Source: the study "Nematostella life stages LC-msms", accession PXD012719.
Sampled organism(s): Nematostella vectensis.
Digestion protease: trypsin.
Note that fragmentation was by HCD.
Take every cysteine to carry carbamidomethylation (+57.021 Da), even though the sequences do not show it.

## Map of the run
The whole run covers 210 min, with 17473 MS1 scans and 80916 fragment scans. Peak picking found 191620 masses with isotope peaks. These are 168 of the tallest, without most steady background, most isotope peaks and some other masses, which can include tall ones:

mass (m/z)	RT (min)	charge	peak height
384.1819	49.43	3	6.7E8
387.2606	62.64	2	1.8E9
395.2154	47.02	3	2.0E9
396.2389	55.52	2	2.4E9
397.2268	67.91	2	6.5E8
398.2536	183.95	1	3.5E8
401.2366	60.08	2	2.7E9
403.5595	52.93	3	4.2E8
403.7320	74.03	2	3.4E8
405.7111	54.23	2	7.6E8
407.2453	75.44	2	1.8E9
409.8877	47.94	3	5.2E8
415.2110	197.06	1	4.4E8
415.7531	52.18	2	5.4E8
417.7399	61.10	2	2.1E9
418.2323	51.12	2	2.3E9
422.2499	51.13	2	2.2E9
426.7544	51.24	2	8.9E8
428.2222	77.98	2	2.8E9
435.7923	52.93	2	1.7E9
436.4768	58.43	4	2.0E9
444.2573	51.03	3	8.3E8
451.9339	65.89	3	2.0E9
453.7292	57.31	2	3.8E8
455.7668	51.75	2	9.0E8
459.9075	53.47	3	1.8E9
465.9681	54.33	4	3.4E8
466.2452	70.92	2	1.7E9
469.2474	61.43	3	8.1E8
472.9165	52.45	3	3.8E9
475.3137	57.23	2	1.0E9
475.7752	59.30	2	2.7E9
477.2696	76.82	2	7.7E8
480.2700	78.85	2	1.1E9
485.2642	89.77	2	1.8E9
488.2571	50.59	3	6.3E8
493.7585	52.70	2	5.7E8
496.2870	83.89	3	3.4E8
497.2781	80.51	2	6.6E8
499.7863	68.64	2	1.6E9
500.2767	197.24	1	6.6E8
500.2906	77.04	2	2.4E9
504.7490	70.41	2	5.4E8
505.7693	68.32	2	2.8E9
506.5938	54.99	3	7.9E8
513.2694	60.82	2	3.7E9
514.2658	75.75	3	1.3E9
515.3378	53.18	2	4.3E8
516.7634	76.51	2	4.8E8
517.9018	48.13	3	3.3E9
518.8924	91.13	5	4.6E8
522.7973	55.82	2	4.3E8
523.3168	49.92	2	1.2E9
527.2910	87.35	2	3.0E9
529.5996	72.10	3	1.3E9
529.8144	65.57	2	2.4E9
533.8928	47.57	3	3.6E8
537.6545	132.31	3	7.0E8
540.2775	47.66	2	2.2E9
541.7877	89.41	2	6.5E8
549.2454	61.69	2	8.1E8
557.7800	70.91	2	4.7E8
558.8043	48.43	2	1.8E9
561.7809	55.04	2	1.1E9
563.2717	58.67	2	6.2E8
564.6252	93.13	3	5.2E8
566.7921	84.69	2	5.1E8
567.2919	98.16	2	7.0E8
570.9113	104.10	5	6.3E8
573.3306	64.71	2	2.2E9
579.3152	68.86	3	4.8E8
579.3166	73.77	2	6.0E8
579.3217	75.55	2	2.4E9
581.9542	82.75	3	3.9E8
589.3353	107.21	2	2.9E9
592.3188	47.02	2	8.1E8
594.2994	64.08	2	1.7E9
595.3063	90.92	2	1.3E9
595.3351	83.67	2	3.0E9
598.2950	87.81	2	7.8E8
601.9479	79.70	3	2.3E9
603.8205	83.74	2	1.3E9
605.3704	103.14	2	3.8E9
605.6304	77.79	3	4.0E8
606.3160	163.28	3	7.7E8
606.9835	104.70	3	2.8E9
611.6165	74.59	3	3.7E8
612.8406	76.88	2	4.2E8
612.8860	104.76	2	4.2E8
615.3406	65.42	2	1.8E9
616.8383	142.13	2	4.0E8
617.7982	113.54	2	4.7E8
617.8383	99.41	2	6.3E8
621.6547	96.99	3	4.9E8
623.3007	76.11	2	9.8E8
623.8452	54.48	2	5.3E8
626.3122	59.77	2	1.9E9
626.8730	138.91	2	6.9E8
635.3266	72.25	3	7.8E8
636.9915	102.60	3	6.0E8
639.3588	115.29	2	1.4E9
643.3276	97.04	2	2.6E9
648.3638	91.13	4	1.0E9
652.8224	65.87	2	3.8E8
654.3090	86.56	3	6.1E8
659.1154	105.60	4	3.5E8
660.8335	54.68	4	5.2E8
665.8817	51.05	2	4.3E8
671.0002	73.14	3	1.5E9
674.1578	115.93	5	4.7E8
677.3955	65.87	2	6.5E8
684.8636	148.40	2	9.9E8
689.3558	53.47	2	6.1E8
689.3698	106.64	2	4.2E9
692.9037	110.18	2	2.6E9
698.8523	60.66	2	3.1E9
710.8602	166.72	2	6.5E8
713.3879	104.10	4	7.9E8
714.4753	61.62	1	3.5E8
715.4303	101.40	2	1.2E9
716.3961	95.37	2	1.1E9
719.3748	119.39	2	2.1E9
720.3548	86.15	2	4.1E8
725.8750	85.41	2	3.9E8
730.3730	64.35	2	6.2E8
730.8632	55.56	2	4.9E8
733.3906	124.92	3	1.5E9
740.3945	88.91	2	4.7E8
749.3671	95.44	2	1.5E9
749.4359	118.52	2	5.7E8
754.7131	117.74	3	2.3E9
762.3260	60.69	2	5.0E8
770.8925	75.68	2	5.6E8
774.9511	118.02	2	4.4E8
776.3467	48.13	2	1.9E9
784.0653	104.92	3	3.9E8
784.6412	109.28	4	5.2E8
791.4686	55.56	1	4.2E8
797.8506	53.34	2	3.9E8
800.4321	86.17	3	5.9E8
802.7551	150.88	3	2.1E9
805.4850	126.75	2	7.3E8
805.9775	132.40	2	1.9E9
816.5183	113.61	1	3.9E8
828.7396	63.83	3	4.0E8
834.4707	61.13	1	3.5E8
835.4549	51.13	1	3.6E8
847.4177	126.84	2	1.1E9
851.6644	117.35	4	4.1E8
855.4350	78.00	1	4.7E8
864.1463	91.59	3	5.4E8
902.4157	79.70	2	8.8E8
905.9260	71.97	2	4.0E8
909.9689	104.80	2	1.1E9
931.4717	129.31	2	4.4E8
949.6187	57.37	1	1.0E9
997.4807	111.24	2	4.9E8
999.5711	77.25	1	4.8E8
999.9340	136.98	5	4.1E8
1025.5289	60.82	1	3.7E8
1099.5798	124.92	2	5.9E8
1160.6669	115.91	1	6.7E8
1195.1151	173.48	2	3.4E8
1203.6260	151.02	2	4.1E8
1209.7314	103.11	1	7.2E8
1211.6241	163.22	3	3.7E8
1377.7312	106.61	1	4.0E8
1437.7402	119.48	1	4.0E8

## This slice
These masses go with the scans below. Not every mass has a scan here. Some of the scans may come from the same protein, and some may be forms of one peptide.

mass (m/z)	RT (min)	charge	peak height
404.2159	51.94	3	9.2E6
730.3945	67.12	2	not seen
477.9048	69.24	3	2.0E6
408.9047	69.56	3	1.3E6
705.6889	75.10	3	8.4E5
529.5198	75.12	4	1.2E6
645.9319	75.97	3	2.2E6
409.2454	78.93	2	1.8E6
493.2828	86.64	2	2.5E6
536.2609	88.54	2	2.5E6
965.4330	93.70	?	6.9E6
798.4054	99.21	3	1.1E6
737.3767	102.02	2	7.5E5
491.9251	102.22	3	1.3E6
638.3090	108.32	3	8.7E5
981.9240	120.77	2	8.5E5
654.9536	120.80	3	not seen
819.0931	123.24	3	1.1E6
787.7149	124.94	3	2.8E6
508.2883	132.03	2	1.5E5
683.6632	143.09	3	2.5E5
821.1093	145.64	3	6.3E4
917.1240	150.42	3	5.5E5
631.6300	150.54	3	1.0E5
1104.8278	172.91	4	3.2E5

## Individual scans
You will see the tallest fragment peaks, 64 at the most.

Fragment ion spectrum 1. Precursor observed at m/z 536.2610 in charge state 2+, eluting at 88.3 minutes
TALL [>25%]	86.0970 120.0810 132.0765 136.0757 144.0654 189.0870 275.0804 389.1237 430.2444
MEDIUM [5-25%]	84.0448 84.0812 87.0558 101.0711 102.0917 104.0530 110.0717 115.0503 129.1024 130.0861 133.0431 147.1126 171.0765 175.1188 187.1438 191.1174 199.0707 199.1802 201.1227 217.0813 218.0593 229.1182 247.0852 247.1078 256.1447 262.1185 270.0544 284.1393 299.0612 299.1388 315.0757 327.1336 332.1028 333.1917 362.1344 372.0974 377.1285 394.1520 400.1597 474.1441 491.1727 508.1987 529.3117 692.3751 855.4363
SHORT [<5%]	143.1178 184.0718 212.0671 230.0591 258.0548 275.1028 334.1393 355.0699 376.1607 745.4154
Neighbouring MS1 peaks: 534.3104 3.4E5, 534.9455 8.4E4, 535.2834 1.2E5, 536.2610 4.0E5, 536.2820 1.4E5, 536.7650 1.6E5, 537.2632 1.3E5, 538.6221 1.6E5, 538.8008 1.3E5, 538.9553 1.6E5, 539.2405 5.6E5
Top candidate: DTYYVPWK [0.99]
From: NADH dehydrogenase [ubiquinone] 1 beta subcomplex subunit 7 (NEMVEDRAFT_v1g232250, A7RTS0)
Peaks accounted for: 84.08 is K-NH3 immonium; 129.10 is y1-H2O; 130.09 is y1-NH3; 136.08 is Y immonium; 147.11 is y1; 189.09 is a2; 199.07 is b2-H2O; 217.08 is b2; 333.19 is y2; 362.13 is b3-H2O; 430.24 is y3; 529.31 is y4; 692.38 is y5; 855.44 is y6

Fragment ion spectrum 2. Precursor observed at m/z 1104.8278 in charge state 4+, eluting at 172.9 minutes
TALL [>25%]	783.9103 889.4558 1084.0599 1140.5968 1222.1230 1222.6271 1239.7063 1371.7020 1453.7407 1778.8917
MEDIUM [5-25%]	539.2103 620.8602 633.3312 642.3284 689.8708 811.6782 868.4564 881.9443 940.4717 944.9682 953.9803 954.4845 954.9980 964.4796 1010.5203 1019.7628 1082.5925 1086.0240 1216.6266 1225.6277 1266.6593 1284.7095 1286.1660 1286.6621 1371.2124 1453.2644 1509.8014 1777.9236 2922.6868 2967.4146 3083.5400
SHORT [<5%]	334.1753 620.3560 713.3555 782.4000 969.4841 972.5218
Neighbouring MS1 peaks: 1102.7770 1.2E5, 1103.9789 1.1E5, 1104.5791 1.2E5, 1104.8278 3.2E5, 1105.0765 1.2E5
Top candidate: EDWKPVLTINSIIYGLQ[Deamidated]YLFLEPNPDDPLNKEAAEVLR as its M+2 isotope [0.60]; or EDWKPVLTIN[Deamidated]SIIYGLQYLFLEPNPDDPLNKEAAEVLR as its M+2 isotope [0.15]; or EDWKPVLTINSIIYGLQYLFLEPNPDDPLNKEAAEVLR as its M+3 isotope [0.15]
From: E2 NEDD8-conjugating enzyme (NEMVEDRAFT_v1g171977, A7SLW2)
Fragments explained for the first candidate: 334.18 is int. IYG; 539.21 is int. PNPDD; 620.36 is y11^2+; 620.86 is y11^2+ iso1; 633.33 is b11-H2O^2+; 642.33 is b11^2+; 689.87 is b12-H2O^2+; 783.91 is y14^2+; 868.46 is b7; 889.46 is y16^2+; 944.97 is y17-H2O^2+; 953.98 is y17^2+; 954.48 is y17^2+ iso1; 1010.52 is y18^2+; 1082.59 is b9; 1084.06 is y19^2+; 1140.60 is y20^2+; 1222.12 is y21^2+; 1222.63 is y21^2+ iso1; 1239.71 is y11; 1286.66 is y22^2+; 1371.70 is y24^2+; 1777.92 is y16

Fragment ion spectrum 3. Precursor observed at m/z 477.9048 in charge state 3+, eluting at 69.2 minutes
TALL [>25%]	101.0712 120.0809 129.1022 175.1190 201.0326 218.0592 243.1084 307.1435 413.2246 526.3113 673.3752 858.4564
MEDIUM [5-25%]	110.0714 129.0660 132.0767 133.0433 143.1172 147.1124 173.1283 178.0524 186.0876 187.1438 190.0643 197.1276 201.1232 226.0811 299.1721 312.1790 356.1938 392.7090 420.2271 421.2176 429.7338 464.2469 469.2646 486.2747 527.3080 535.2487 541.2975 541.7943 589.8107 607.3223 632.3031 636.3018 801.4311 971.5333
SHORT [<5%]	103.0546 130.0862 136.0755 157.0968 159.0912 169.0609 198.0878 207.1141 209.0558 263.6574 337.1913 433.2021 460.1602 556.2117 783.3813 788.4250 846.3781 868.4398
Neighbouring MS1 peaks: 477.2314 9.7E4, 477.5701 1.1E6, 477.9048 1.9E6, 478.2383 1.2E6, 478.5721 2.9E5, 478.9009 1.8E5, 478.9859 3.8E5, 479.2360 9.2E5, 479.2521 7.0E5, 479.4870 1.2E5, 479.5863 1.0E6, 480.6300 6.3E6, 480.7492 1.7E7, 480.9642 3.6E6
Top candidate: KTSFANFTDICK [0.98]
From: Eukaryotic translation initiation factor 2 subunit 2 (NEMVEDRAFT_v1g229337, A7S3Z5)
Peaks accounted for: 120.08 is F immonium; 129.10 is y1-H2O; 130.09 is y1-NH3; 133.04 is C(cam) immonium; 147.11 is y1; 299.17 is b3-H2O; 307.14 is y2; 420.23 is y3; 464.25 is b4; 535.25 is y4; 632.30 is b6-NH3; 636.30 is y5
Apparently also in the isolation window: GCNQLGQFLTHR [z=3] - 175.12 is y1; 218.06 is b2; 312.18 is y2; 413.22 is y3; 460.16 is b4; 526.31 is y4; 673.38 is y5; 801.43 is y6; 858.46 is y7

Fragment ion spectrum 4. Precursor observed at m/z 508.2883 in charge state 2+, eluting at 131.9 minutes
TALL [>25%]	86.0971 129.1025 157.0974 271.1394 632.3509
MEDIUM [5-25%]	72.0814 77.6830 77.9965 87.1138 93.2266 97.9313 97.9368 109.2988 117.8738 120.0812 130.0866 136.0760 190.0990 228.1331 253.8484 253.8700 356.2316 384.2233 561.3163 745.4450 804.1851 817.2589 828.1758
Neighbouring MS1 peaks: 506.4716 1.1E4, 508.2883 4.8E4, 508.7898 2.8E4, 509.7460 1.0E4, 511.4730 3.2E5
Top candidate: IGGGVAIICR [0.50]
From: Endonuclease/exonuclease/phosphatase domain-containing protein (NEMVEDRAFT_v1g221533, A7T2T9), if the peptide is right
Peaks accounted for: 72.08 is V immonium; 86.10 is L/I immonium; 228.13 is b3; 271.14 is int. GGGV; 356.23 is a5; 384.22 is b5; 561.32 is y4; 632.35 is y5

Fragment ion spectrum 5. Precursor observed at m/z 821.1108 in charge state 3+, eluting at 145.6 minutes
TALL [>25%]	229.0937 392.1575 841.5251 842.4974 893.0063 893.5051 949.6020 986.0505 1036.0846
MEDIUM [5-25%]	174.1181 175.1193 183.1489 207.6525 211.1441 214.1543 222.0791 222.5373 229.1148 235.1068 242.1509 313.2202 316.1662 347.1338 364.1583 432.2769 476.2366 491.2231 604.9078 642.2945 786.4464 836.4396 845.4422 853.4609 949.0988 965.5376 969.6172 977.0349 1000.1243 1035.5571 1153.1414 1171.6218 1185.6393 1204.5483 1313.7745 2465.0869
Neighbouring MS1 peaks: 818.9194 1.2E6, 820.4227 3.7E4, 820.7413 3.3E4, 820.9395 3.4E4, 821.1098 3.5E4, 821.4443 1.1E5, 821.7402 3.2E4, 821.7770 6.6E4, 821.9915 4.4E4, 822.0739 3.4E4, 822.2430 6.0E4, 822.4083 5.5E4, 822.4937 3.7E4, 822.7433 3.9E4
Top candidate: [Carbamyl]-NAYVWTLQEGTWKPMLVILR [0.35]
From: Actin-related protein 2/3 complex subunit (NEMVEDRAFT_v1g236117, A7SZA7), if the peptide is right
Peaks accounted for: 175.12 is y1; 214.15 is int. LQ-CO; 229.09 is b2; 235.11 is int. AY; 242.15 is int. LQ; 364.16 is a3; 392.16 is b3; 491.22 is b4; 841.53 is y7; 842.50 is y14^2+; 893.01 is y15^2+; 893.51 is y15^2+ iso1; 969.62 is y8; 977.03 is y16-H2O^2+; 986.05 is y16^2+; 1313.77 is y11

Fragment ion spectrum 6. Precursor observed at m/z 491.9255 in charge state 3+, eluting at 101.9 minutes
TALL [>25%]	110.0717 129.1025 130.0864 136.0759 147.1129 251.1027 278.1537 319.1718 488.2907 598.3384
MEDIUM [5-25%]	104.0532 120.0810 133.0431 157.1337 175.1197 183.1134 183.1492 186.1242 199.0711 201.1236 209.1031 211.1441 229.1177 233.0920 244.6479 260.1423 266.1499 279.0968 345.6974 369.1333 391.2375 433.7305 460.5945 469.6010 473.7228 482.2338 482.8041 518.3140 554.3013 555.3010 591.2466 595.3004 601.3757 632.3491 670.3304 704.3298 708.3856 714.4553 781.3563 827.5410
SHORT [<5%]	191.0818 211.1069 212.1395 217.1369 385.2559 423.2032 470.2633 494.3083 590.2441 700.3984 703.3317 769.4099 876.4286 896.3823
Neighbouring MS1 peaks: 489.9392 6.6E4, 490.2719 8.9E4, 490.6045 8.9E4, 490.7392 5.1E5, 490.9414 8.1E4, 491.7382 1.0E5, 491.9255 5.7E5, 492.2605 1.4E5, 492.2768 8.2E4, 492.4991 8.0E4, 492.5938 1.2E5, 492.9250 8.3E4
Top candidate: DYCAHLLIPLMK [0.99]
From: NADH dehydrogenase [ubiquinone] 1 beta subcomplex subunit 7 (NEMVEDRAFT_v1g232250, A7RTS0)
Peaks accounted for: 104.05 is M immonium; 110.07 is H immonium; 129.10 is y1-H2O; 130.09 is y1-NH3; 133.04 is C(cam) immonium; 136.08 is Y immonium; 147.11 is y1; 183.15 is int. IP-CO; 209.10 is int. AH; 211.14 is int. IP; 244.65 is y4^2+; 251.10 is a2; 260.14 is y2-H2O; 278.15 is y2; 279.10 is b2; 369.13 is int. CAH; 391.24 is y3; 482.80 is y8^2+; 488.29 is y4; 598.34 is y10^2+; 601.38 is y5; 714.46 is y6; 827.54 is y7

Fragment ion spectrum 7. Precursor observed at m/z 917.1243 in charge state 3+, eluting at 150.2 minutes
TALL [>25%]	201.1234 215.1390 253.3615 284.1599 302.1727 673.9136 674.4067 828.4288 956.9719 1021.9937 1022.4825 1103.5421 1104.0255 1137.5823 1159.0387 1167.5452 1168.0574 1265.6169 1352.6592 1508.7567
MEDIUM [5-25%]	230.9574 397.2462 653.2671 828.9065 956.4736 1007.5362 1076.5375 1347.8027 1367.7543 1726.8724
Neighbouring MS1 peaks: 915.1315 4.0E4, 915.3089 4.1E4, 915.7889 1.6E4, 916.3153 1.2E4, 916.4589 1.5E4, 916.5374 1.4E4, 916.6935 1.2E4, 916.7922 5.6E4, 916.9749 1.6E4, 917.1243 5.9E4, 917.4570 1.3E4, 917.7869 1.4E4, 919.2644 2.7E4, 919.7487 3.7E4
Top candidate: SLTLQYMANAFGVSEEFIDKELSR as its M+1 isotope [0.98]
From: 26S proteasome non-ATPase regulatory subunit 6 (NEMVEDRAFT_v1g195005, A7SZN8)
Peaks accounted for: 201.12 is b2; 215.14 is int. LT; 284.16 is b3-H2O; 302.17 is b3; 397.25 is b4-H2O; 828.43 is y14^2+; 956.47 is y17^2+; 956.97 is y17^2+ iso1; 1007.54 is y8; 1021.99 is y18^2+; 1022.48 is b9; 1103.54 is y19^2+; 1159.04 is y20-NH3^2+; 1167.55 is y20^2+; 1265.62 is y10; 1352.66 is y11; 1508.76 is y13; 1726.87 is y15

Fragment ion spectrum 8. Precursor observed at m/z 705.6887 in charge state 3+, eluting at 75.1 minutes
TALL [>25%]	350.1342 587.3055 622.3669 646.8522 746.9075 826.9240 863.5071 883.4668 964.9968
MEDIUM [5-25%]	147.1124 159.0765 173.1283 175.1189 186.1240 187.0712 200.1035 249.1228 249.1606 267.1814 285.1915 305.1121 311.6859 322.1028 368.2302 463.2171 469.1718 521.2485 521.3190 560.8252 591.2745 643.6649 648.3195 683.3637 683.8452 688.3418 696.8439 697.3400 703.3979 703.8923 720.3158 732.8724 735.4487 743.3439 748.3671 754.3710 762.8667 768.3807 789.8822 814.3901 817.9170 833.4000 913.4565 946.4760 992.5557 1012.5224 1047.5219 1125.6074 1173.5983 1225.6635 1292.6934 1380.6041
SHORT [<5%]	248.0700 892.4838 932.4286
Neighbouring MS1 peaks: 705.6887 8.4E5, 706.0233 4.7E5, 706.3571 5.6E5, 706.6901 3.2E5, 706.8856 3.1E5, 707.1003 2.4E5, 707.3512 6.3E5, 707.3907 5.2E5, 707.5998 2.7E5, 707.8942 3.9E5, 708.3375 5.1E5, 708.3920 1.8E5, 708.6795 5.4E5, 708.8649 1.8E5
Top candidate: GEYLCSIGDKEGAITAFRK [0.99]
From: 26S proteasome non-ATPase regulatory subunit 6 (NEMVEDRAFT_v1g195005, A7SZN8)
Peaks accounted for: 147.11 is y1; 159.08 is a2; 187.07 is b2; 248.07 is int. CS; 311.69 is y5^2+; 350.13 is b3; 368.23 is y6^2+; 463.22 is b4; 521.32 is y4; 560.83 is y10^2+; 622.37 is y5; 643.66 is y17^3+; 646.85 is y12^2+; 703.40 is y13^2+; 735.45 is y6; 746.91 is y14^2+; 817.92 is y15-H2O^2+; 826.92 is y15^2+; 833.40 is b16^2+; 863.51 is y8; 883.47 is y16^2+; 965.00 is y17^2+; 992.56 is y9; 1292.69 is y12; 1380.60 is b13

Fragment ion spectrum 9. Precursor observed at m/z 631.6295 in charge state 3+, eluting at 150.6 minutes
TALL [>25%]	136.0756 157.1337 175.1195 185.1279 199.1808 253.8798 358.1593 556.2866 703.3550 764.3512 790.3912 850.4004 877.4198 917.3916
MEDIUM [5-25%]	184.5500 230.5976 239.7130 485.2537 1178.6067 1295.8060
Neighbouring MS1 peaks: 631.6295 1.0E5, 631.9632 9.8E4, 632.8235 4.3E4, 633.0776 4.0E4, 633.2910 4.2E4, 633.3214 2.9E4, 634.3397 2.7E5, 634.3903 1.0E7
Top candidate: LEDMADEIVSSFAYFR [0.99]
From: GOLD domain-containing protein (NEMVEDRAFT_v1g242897, A7S4Z4)
Peaks accounted for: 136.08 is Y immonium; 175.12 is y1; 358.16 is b3; 485.25 is y3; 556.29 is y4; 703.36 is y5; 790.39 is y6; 877.42 is y7; 917.39 is b8

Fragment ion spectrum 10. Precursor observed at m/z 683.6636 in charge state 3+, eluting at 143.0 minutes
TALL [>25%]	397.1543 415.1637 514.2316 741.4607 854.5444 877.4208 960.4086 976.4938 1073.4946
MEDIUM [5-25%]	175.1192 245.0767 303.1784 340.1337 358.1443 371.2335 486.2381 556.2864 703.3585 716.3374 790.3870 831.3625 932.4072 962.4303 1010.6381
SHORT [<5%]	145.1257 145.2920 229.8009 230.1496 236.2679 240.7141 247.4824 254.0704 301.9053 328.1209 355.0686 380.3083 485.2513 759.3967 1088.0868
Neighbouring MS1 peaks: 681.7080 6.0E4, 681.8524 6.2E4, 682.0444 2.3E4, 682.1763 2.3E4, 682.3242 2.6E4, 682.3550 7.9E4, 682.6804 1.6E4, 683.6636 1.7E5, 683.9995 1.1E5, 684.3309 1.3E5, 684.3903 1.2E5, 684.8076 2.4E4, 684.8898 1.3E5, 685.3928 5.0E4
Compared with scan 9, this peptide measures about 156.10 Da heavier. The peaks in common include scan 9's y1, y3, y4, y5, y6 and y7. Moved by the same mass: that scan's b8 to 1073.49 (b9 here).
Top candidate: RLEDMADEIVSSFAYFR [0.99]
From: GOLD domain-containing protein (NEMVEDRAFT_v1g242897, A7S4Z4)
Peaks accounted for: 175.12 is y1; 245.08 is int. ED; 485.25 is y3; 556.29 is y4; 703.36 is y5; 716.34 is b6; 790.39 is y6; 831.36 is b7; 877.42 is y7; 960.41 is b8; 976.49 is y8; 1073.49 is b9

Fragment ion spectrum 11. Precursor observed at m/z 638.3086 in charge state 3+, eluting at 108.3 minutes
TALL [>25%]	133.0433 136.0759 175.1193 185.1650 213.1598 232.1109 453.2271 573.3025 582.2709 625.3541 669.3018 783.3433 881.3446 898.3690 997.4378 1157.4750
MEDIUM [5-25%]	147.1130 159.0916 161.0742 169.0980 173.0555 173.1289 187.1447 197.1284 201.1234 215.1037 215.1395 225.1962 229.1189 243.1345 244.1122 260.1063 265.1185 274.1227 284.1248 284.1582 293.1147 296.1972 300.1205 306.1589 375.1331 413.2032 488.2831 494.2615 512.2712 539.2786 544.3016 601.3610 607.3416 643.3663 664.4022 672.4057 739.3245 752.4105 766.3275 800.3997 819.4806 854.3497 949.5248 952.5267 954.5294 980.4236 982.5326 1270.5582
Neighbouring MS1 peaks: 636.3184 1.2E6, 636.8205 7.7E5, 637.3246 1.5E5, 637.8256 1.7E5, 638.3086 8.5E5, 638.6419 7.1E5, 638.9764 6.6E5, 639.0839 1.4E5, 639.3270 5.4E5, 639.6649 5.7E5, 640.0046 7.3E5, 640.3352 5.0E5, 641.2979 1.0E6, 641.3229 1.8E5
Top candidate: VLESTILCVDNSEFMR [0.99]
From: 26S proteasome non-ATPase regulatory subunit 4 (NEMVEDRAFT_v1g236108, A7SYY2)
Peaks accounted for: 133.04 is C(cam) immonium; 175.12 is y1; 185.17 is a2; 187.14 is int. TI-CO; 197.13 is int. TI-H2O; 213.16 is b2; 215.10 is int. VD; 215.14 is int. TI; 232.11 is int. CV-CO; 243.13 is int. LE; 260.11 is int. CV; 274.12 is int. LC; 306.16 is y2; 375.13 is int. CVD; 453.23 is y3; 512.27 is b5-H2O; 582.27 is y4; 625.35 is b6-H2O; 643.37 is b6; 669.30 is y5; 766.33 is y6-NH3; 783.34 is y6; 881.34 is y7-NH3; 898.37 is y7; 980.42 is y8-NH3; 997.44 is y8; 1157.48 is y9; 1270.56 is y10

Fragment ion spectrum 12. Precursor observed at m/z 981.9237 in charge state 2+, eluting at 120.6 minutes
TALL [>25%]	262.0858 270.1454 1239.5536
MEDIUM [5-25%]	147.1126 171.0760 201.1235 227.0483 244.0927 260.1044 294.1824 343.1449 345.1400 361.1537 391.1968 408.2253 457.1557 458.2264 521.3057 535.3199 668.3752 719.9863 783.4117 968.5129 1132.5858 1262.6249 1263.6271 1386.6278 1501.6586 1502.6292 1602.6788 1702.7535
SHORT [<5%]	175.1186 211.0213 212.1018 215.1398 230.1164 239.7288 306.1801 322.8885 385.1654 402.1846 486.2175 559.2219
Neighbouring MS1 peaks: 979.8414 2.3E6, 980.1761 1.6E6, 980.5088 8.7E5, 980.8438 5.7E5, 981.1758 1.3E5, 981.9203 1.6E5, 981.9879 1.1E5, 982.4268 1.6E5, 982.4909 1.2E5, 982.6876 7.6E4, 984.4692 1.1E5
Top candidate: TCVTDFPDEDDFLNFK [0.99]
From: E2 NEDD8-conjugating enzyme (NEMVEDRAFT_v1g171977, A7SLW2)
Peaks accounted for: 147.11 is y1; 201.12 is int. VT; 260.10 is int. CV; 262.09 is b2; 294.18 is y2; 343.14 is b3-H2O; 361.15 is b3; 391.20 is y3-NH3; 408.23 is y3; 457.16 is int. PDED; 521.31 is y4; 559.22 is b5-H2O; 668.38 is y5; 783.41 is y6; 1239.55 is y10; 1386.63 is y11; 1501.66 is y12; 1602.68 is y13

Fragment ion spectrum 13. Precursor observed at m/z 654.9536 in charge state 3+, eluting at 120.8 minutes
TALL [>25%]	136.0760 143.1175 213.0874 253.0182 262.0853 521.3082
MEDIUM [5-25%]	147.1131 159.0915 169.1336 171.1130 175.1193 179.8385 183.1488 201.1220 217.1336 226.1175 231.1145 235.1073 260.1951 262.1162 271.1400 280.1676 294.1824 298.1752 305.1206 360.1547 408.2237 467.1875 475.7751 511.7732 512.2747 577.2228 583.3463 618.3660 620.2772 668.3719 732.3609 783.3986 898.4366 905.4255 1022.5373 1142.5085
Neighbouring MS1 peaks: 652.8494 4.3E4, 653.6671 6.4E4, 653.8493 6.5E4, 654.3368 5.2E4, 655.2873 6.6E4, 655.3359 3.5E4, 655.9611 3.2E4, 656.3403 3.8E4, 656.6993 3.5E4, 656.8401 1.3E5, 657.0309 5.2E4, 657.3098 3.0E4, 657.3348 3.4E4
Same neutral mass as scan 12, in a different charge state and at about the same time. Recurring here: that scan's b2, y1, y2, y3, y4, y5 and y6.
Top candidate: TCVTDFPDEDDFLNFK [0.99]
From: E2 NEDD8-conjugating enzyme (NEMVEDRAFT_v1g171977, A7SLW2)
Peaks accounted for: 147.11 is y1; 262.09 is b2; 294.18 is y2; 360.15 is int. DFP; 408.22 is y3; 521.31 is y4; 577.22 is b5; 620.28 is y10^2+; 668.37 is y5; 783.40 is y6; 898.44 is y7; 1142.51 is y9

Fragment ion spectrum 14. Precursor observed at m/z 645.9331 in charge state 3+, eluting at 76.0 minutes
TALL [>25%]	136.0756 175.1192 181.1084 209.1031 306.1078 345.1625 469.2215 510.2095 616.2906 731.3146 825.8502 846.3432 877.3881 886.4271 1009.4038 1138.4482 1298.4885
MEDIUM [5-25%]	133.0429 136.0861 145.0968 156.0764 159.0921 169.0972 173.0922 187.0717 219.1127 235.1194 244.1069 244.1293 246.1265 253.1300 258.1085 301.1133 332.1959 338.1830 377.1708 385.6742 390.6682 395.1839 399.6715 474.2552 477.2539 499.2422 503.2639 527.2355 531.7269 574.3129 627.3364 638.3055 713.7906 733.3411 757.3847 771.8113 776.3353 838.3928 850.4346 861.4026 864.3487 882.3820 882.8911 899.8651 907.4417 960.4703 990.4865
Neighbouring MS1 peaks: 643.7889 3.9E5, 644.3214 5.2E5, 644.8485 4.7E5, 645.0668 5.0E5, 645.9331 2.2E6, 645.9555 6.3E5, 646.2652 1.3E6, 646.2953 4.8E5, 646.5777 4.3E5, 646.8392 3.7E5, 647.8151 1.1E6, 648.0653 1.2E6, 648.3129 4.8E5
Top candidate: HAWDKCEYDDFMYR [0.99]
From: NADH dehydrogenase [ubiquinone] 1 beta subcomplex subunit 7 (NEMVEDRAFT_v1g232250, A7RTS0)
Peaks accounted for: 133.04 is C(cam) immonium; 136.08 is Y immonium; 159.09 is W immonium; 175.12 is y1; 181.11 is a2; 209.10 is b2; 235.12 is y3^2+; 244.13 is int. DK; 338.18 is y2; 377.17 is b3-H2O; 390.67 is b6-H2O^2+; 395.18 is b3; 399.67 is b6^2+; 469.22 is y3; 510.21 is b4; 616.29 is y4; 638.31 is b5; 713.79 is y10^2+; 731.31 is y5; 846.34 is y6; 864.35 is y12^2+; 899.87 is y13^2+; 1009.40 is y7; 1138.45 is y8; 1298.49 is y9

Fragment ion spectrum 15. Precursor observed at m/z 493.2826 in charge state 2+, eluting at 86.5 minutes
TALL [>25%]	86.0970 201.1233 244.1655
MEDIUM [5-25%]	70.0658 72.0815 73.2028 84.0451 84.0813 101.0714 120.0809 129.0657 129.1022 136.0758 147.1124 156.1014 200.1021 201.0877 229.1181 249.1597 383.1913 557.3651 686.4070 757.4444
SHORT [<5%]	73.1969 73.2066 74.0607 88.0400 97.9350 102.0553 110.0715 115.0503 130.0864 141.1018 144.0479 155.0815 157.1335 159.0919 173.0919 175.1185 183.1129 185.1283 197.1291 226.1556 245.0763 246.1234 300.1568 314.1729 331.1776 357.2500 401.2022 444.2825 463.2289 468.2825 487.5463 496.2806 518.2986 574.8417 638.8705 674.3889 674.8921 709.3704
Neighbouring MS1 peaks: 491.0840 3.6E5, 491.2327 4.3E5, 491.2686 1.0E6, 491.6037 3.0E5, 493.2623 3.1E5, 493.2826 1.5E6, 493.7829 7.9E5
Top candidate: DIAELSLPK [0.99]
From: E2 NEDD8-conjugating enzyme (NEMVEDRAFT_v1g171977, A7SLW2)
Peaks accounted for: 70.07 is P immonium; 84.05 is E-H2O immonium; 84.08 is K-NH3 immonium; 86.10 is L/I immonium; 88.04 is a1; 102.06 is E immonium; 129.10 is y1-H2O; 130.09 is y1-NH3; 147.11 is y1; 157.13 is int. IA-CO; 173.09 is int. AE-CO; 185.13 is int. IA; 201.09 is int. AE; 201.12 is a2; 226.16 is y2-H2O; 229.12 is b2; 244.17 is y2; 300.16 is b3; 314.17 is int. IAE; 357.25 is y3; 401.20 is int. AELS; 444.28 is y4; 557.37 is y5; 686.41 is y6; 757.44 is y7

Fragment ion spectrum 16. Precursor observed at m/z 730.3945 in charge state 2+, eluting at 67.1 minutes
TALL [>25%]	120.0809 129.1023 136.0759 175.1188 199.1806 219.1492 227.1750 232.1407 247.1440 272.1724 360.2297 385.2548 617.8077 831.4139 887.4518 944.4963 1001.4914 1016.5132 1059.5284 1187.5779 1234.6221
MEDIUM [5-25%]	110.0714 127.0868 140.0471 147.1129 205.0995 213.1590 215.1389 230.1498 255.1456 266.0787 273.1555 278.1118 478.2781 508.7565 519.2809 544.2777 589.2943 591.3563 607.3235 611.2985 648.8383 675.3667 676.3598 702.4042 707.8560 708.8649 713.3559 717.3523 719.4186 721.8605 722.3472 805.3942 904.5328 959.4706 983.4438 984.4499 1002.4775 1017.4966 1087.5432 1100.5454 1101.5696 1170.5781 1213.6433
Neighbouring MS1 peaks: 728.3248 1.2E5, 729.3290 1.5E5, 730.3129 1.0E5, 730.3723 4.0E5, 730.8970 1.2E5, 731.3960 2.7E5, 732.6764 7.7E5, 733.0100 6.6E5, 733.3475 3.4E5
Top candidate: FVLVNPDGVDKEK [0.99]
From: 26S proteasome non-ATPase regulatory subunit 6 (NEMVEDRAFT_v1g195005, A7SZN8)
Peaks accounted for: 120.08 is F immonium; 129.10 is y1-H2O; 147.11 is y1; 219.15 is a2; 247.14 is b2; 360.23 is b3; 519.28 is y4; 607.32 is y11^2+; 675.37 is y6; 887.45 is y8; 1001.49 is y9; 1100.55 is y10; 1213.64 is y11

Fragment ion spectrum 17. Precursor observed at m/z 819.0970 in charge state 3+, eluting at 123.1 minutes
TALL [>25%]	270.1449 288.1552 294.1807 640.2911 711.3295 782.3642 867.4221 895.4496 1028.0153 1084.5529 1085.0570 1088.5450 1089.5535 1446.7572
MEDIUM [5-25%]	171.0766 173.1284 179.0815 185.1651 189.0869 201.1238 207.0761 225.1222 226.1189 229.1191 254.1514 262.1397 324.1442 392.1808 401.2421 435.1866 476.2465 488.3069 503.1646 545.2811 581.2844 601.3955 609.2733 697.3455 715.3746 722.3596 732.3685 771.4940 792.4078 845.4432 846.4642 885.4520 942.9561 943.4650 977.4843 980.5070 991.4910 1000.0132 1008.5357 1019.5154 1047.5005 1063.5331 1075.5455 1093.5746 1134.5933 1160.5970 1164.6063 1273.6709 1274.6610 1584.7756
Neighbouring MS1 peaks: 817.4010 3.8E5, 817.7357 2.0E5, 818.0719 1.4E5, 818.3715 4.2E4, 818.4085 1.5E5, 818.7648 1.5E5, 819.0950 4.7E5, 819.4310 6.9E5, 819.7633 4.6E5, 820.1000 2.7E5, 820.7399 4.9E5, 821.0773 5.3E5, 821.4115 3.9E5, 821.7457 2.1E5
Top candidate: STVLGIDWHPNNLLLAAGSSDFK [0.90]
From: Actin-related protein 2/3 complex subunit (NEMVEDRAFT_v1g236117, A7SZA7)
Peaks accounted for: 171.08 is b2-H2O; 173.13 is int. TV-CO; 189.09 is b2; 201.12 is int. TV; 229.12 is int. ID; 270.14 is b3-H2O; 288.16 is b3; 294.18 is y2; 324.14 is int. WH; 392.18 is y3-NH3; 401.24 is b4; 640.29 is y6; 711.33 is y7; 782.36 is y8; 792.41 is y15^2+; 885.45 is y16^2+; 895.45 is y9; 942.96 is y17^2+; 943.47 is y17^2+ iso1; 980.51 is b19^2+; 991.49 is b9-H2O; 1008.54 is y10; 1019.52 is y19-NH3^2+; 1028.02 is y19^2+; 1075.55 is y20-H2O^2+; 1084.55 is y20^2+; 1085.06 is y20^2+ iso1; 1088.55 is b10-H2O; 1089.55 is b10-H2O iso1; 1446.76 is y14

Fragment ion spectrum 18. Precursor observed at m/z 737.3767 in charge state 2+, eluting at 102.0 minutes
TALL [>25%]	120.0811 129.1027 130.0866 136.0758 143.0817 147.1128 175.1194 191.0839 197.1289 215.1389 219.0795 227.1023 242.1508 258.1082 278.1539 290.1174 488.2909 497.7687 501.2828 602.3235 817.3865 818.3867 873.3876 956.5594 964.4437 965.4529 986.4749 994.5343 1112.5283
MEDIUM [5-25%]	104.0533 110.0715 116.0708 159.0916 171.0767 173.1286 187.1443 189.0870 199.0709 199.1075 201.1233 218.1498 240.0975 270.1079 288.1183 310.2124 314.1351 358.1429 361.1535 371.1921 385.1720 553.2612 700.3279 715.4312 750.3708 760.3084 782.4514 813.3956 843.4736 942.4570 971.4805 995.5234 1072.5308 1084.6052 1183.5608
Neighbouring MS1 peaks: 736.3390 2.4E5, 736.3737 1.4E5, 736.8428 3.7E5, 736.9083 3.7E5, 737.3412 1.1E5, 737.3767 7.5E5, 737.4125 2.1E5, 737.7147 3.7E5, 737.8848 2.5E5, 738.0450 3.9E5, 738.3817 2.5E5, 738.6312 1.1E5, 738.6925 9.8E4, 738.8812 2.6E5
Same neutral mass as scan 6, at another charge and at about the same time. The peaks in common include scan 6's y1, y2 and y4.
Top candidate: DYCAHLLIPLMK [0.90]
From: NADH dehydrogenase [ubiquinone] 1 beta subcomplex subunit 7 (NEMVEDRAFT_v1g232250, A7RTS0)
Peaks accounted for: 104.05 is M immonium; 110.07 is H immonium; 129.10 is y1-H2O; 130.09 is y1-NH3; 136.08 is Y immonium; 147.11 is y1; 278.15 is y2; 488.29 is y4; 760.31 is b6; 873.39 is b7; 986.47 is b8

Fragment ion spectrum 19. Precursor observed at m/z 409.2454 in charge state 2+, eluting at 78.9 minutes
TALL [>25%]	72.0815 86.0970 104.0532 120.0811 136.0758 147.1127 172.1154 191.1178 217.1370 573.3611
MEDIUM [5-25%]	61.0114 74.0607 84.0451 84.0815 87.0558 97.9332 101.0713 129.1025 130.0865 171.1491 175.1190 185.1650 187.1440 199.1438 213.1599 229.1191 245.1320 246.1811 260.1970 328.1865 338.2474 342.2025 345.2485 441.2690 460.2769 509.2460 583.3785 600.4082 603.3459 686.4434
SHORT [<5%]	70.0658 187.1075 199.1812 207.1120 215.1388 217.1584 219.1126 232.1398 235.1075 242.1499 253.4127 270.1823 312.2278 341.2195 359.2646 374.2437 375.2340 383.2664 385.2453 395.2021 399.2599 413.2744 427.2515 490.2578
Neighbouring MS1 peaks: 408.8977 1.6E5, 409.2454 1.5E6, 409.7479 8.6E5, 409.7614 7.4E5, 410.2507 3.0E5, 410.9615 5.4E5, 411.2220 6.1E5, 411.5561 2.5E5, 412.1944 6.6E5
Top candidate: MLLDVVK [0.99]
From: 26S proteasome non-ATPase regulatory subunit 6 (NEMVEDRAFT_v1g195005, A7SZN8)
Peaks accounted for: 72.08 is V immonium; 84.08 is K-NH3 immonium; 86.10 is L/I immonium; 104.05 is M immonium; 129.10 is y1-H2O; 130.09 is y1-NH3; 147.11 is y1; 171.15 is int. VV-CO; 199.14 is int. VV; 217.14 is a2; 229.12 is int. LD; 245.13 is b2; 246.18 is y2; 328.19 is int. LDV; 342.20 is int. LLD; 345.25 is y3; 427.25 is int. LDVV; 441.27 is int. LLDV; 460.28 is y4; 573.36 is y5; 686.44 is y6

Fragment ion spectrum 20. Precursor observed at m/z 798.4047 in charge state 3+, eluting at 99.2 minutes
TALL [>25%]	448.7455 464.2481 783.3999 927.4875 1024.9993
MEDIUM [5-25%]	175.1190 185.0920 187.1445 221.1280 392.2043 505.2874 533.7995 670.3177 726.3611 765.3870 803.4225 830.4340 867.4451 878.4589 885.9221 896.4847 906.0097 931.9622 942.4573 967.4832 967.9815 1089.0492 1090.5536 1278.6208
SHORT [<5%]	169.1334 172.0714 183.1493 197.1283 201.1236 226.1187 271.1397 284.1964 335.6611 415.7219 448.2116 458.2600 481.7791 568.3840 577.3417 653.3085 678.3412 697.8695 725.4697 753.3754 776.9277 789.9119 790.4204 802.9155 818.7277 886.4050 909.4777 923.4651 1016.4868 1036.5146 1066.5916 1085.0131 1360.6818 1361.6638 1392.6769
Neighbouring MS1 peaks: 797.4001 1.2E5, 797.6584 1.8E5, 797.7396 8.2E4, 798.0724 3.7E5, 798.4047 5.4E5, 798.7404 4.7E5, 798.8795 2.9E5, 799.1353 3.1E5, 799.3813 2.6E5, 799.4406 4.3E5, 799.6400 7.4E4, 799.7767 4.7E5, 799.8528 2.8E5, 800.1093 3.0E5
Top candidate: TLKDAEENLGETEIRDALFAR as its M+2 isotope [0.90]
From: 26S proteasome non-ATPase regulatory subunit 6 (NEMVEDRAFT_v1g195005, A7SZN8)
Peaks accounted for: 175.12 is y1; 187.14 is a2; 197.13 is b2-H2O; 458.26 is b4; 577.34 is y5; 726.36 is y19^3+; 802.92 is y14^2+; 803.42 is y14^2+ iso1; 867.45 is y15^2+; 923.47 is y16-NH3^2+; 931.96 is y16^2+; 967.48 is y17^2+; 967.98 is y17^2+ iso1; 1016.49 is y18-NH3^2+; 1025.00 is y18^2+; 1089.05 is y19^2+; 1360.68 is y12-NH3

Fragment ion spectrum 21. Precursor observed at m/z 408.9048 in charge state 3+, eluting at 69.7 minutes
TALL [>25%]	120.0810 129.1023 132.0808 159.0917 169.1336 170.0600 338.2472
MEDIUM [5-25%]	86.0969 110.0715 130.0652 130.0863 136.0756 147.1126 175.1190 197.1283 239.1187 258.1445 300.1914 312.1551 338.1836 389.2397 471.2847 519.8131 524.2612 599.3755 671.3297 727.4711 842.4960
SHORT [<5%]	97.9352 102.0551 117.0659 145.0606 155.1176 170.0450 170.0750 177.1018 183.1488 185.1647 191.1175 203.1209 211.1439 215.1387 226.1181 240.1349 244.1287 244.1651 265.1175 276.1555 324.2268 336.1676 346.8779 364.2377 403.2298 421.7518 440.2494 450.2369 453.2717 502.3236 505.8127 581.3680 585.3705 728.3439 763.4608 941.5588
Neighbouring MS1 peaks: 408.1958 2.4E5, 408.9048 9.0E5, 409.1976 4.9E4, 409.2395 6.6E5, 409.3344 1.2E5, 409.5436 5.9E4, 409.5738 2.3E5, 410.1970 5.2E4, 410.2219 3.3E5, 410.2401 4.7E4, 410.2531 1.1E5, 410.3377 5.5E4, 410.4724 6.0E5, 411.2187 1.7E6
Top candidate: WPVDKPLLEK [0.99]
From: 26S proteasome non-ATPase regulatory subunit 6 (NEMVEDRAFT_v1g195005, A7SZN8)
Peaks accounted for: 86.10 is L/I immonium; 102.06 is E immonium; 129.10 is y1-H2O; 130.09 is y1-NH3; 147.11 is y1; 159.09 is W immonium; 258.14 is y2-H2O; 276.16 is y2; 300.19 is y5^2+; 312.16 is int. PVD; 324.23 is int. PLL; 346.88 is y9^3+; 364.24 is y6^2+; 389.24 is y3; 403.23 is precursor-NH3^3+; 421.75 is y7^2+; 440.25 is int. PVDK; 453.27 is int. PLLE; 471.28 is y8^2+; 502.32 is y4; 519.81 is y9^2+; 581.37 is y5-H2O; 599.38 is y5; 727.47 is y6; 842.50 is y7; 941.56 is y8

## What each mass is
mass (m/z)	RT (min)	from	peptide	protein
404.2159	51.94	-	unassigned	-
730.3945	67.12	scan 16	FVLVNPDGVDKEK	26S proteasome non-ATPase regulatory subunit 6 (A7SZN8)
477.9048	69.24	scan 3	KTSFANFTDICK	Eukaryotic translation initiation factor 2 subunit 2 (A7S3Z5)
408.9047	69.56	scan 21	WPVDKPLLEK	26S proteasome non-ATPase regulatory subunit 6 (A7SZN8)
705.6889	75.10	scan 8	GEYLCSIGDKEGAITAFRK	26S proteasome non-ATPase regulatory subunit 6 (A7SZN8)
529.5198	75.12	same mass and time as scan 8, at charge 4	GEYLCSIGDKEGAITAFRK	26S proteasome non-ATPase regulatory subunit 6 (A7SZN8)
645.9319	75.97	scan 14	HAWDKCEYDDFMYR	NADH dehydrogenase [ubiquinone] 1 beta subcomplex subunit 7 (A7RTS0)
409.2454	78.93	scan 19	MLLDVVK	26S proteasome non-ATPase regulatory subunit 6 (A7SZN8)
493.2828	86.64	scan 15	DIAELSLPK	E2 NEDD8-conjugating enzyme (A7SLW2)
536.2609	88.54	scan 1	DTYYVPWK	NADH dehydrogenase [ubiquinone] 1 beta subcomplex subunit 7 (A7RTS0)
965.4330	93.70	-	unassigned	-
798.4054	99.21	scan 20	TLKDAEENLGETEIRDALFAR as its M+2 isotope	26S proteasome non-ATPase regulatory subunit 6 (A7SZN8)
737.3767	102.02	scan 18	DYCAHLLIPLMK	NADH dehydrogenase [ubiquinone] 1 beta subcomplex subunit 7 (A7RTS0)
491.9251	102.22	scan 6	DYCAHLLIPLMK	NADH dehydrogenase [ubiquinone] 1 beta subcomplex subunit 7 (A7RTS0)
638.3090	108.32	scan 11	VLESTILCVDNSEFMR	26S proteasome non-ATPase regulatory subunit 4 (A7SYY2)
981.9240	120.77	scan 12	TCVTDFPDEDDFLNFK	E2 NEDD8-conjugating enzyme (A7SLW2)
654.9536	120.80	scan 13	TCVTDFPDEDDFLNFK	E2 NEDD8-conjugating enzyme (A7SLW2)
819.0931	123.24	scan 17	STVLGIDWHPNNLLLAAGSSDFK	Actin-related protein 2/3 complex subunit (A7SZA7)
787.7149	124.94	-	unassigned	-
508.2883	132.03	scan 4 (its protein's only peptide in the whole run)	IGGGVAIICR (uncertain)	Endonuclease/exonuclease/phosphatase domain-containing protein (A7T2T9), if the peptide is right (rests on one peptide)
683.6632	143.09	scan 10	RLEDMADEIVSSFAYFR	GOLD domain-containing protein (A7S4Z4)
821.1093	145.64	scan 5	[Carbamyl]-NAYVWTLQEGTWKPMLVILR (only a guess)	Actin-related protein 2/3 complex subunit (A7SZA7), if the peptide is right
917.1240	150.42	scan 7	SLTLQYMANAFGVSEEFIDKELSR as its M+1 isotope	26S proteasome non-ATPase regulatory subunit 6 (A7SZN8)
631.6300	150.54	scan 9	LEDMADEIVSSFAYFR	GOLD domain-containing protein (A7S4Z4)
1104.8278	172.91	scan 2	EDWKPVLTINSIIYGLQ[Deamidated]YLFLEPNPDDPLNKEAAEVLR as its M+2 isotope (uncertain)	E2 NEDD8-conjugating enzyme (A7SLW2)

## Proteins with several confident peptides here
- Scans 1, 6, 14 and 18: 3 peptides of NADH dehydrogenase [ubiquinone] 1 beta subcomplex subunit 7 (NEMVEDRAFT_v1g232250, A7RTS0). These scans cover residues 26-37, 41-48 and 54-67 of its 82 residues.
- Scans 2, 12, 13 and 15: 3 peptides of E2 NEDD8-conjugating enzyme (NEMVEDRAFT_v1g171977, A7SLW2). These scans cover residues 34-58 and 114-151 of its 181 residues.
- Scans 7, 8, 16, 19, 20 and 21: 6 peptides of 26S proteasome non-ATPase regulatory subunit 6 (NEMVEDRAFT_v1g195005, A7SZN8). These scans cover residues 24-36, 40-46, 63-72, 87-126 and 313-336 of its 389 residues.
- Scans 9 and 10: 2 peptides of GOLD domain-containing protein (NEMVEDRAFT_v1g242897, A7S4Z4). These scans cover residues 119-135 of its 330 residues.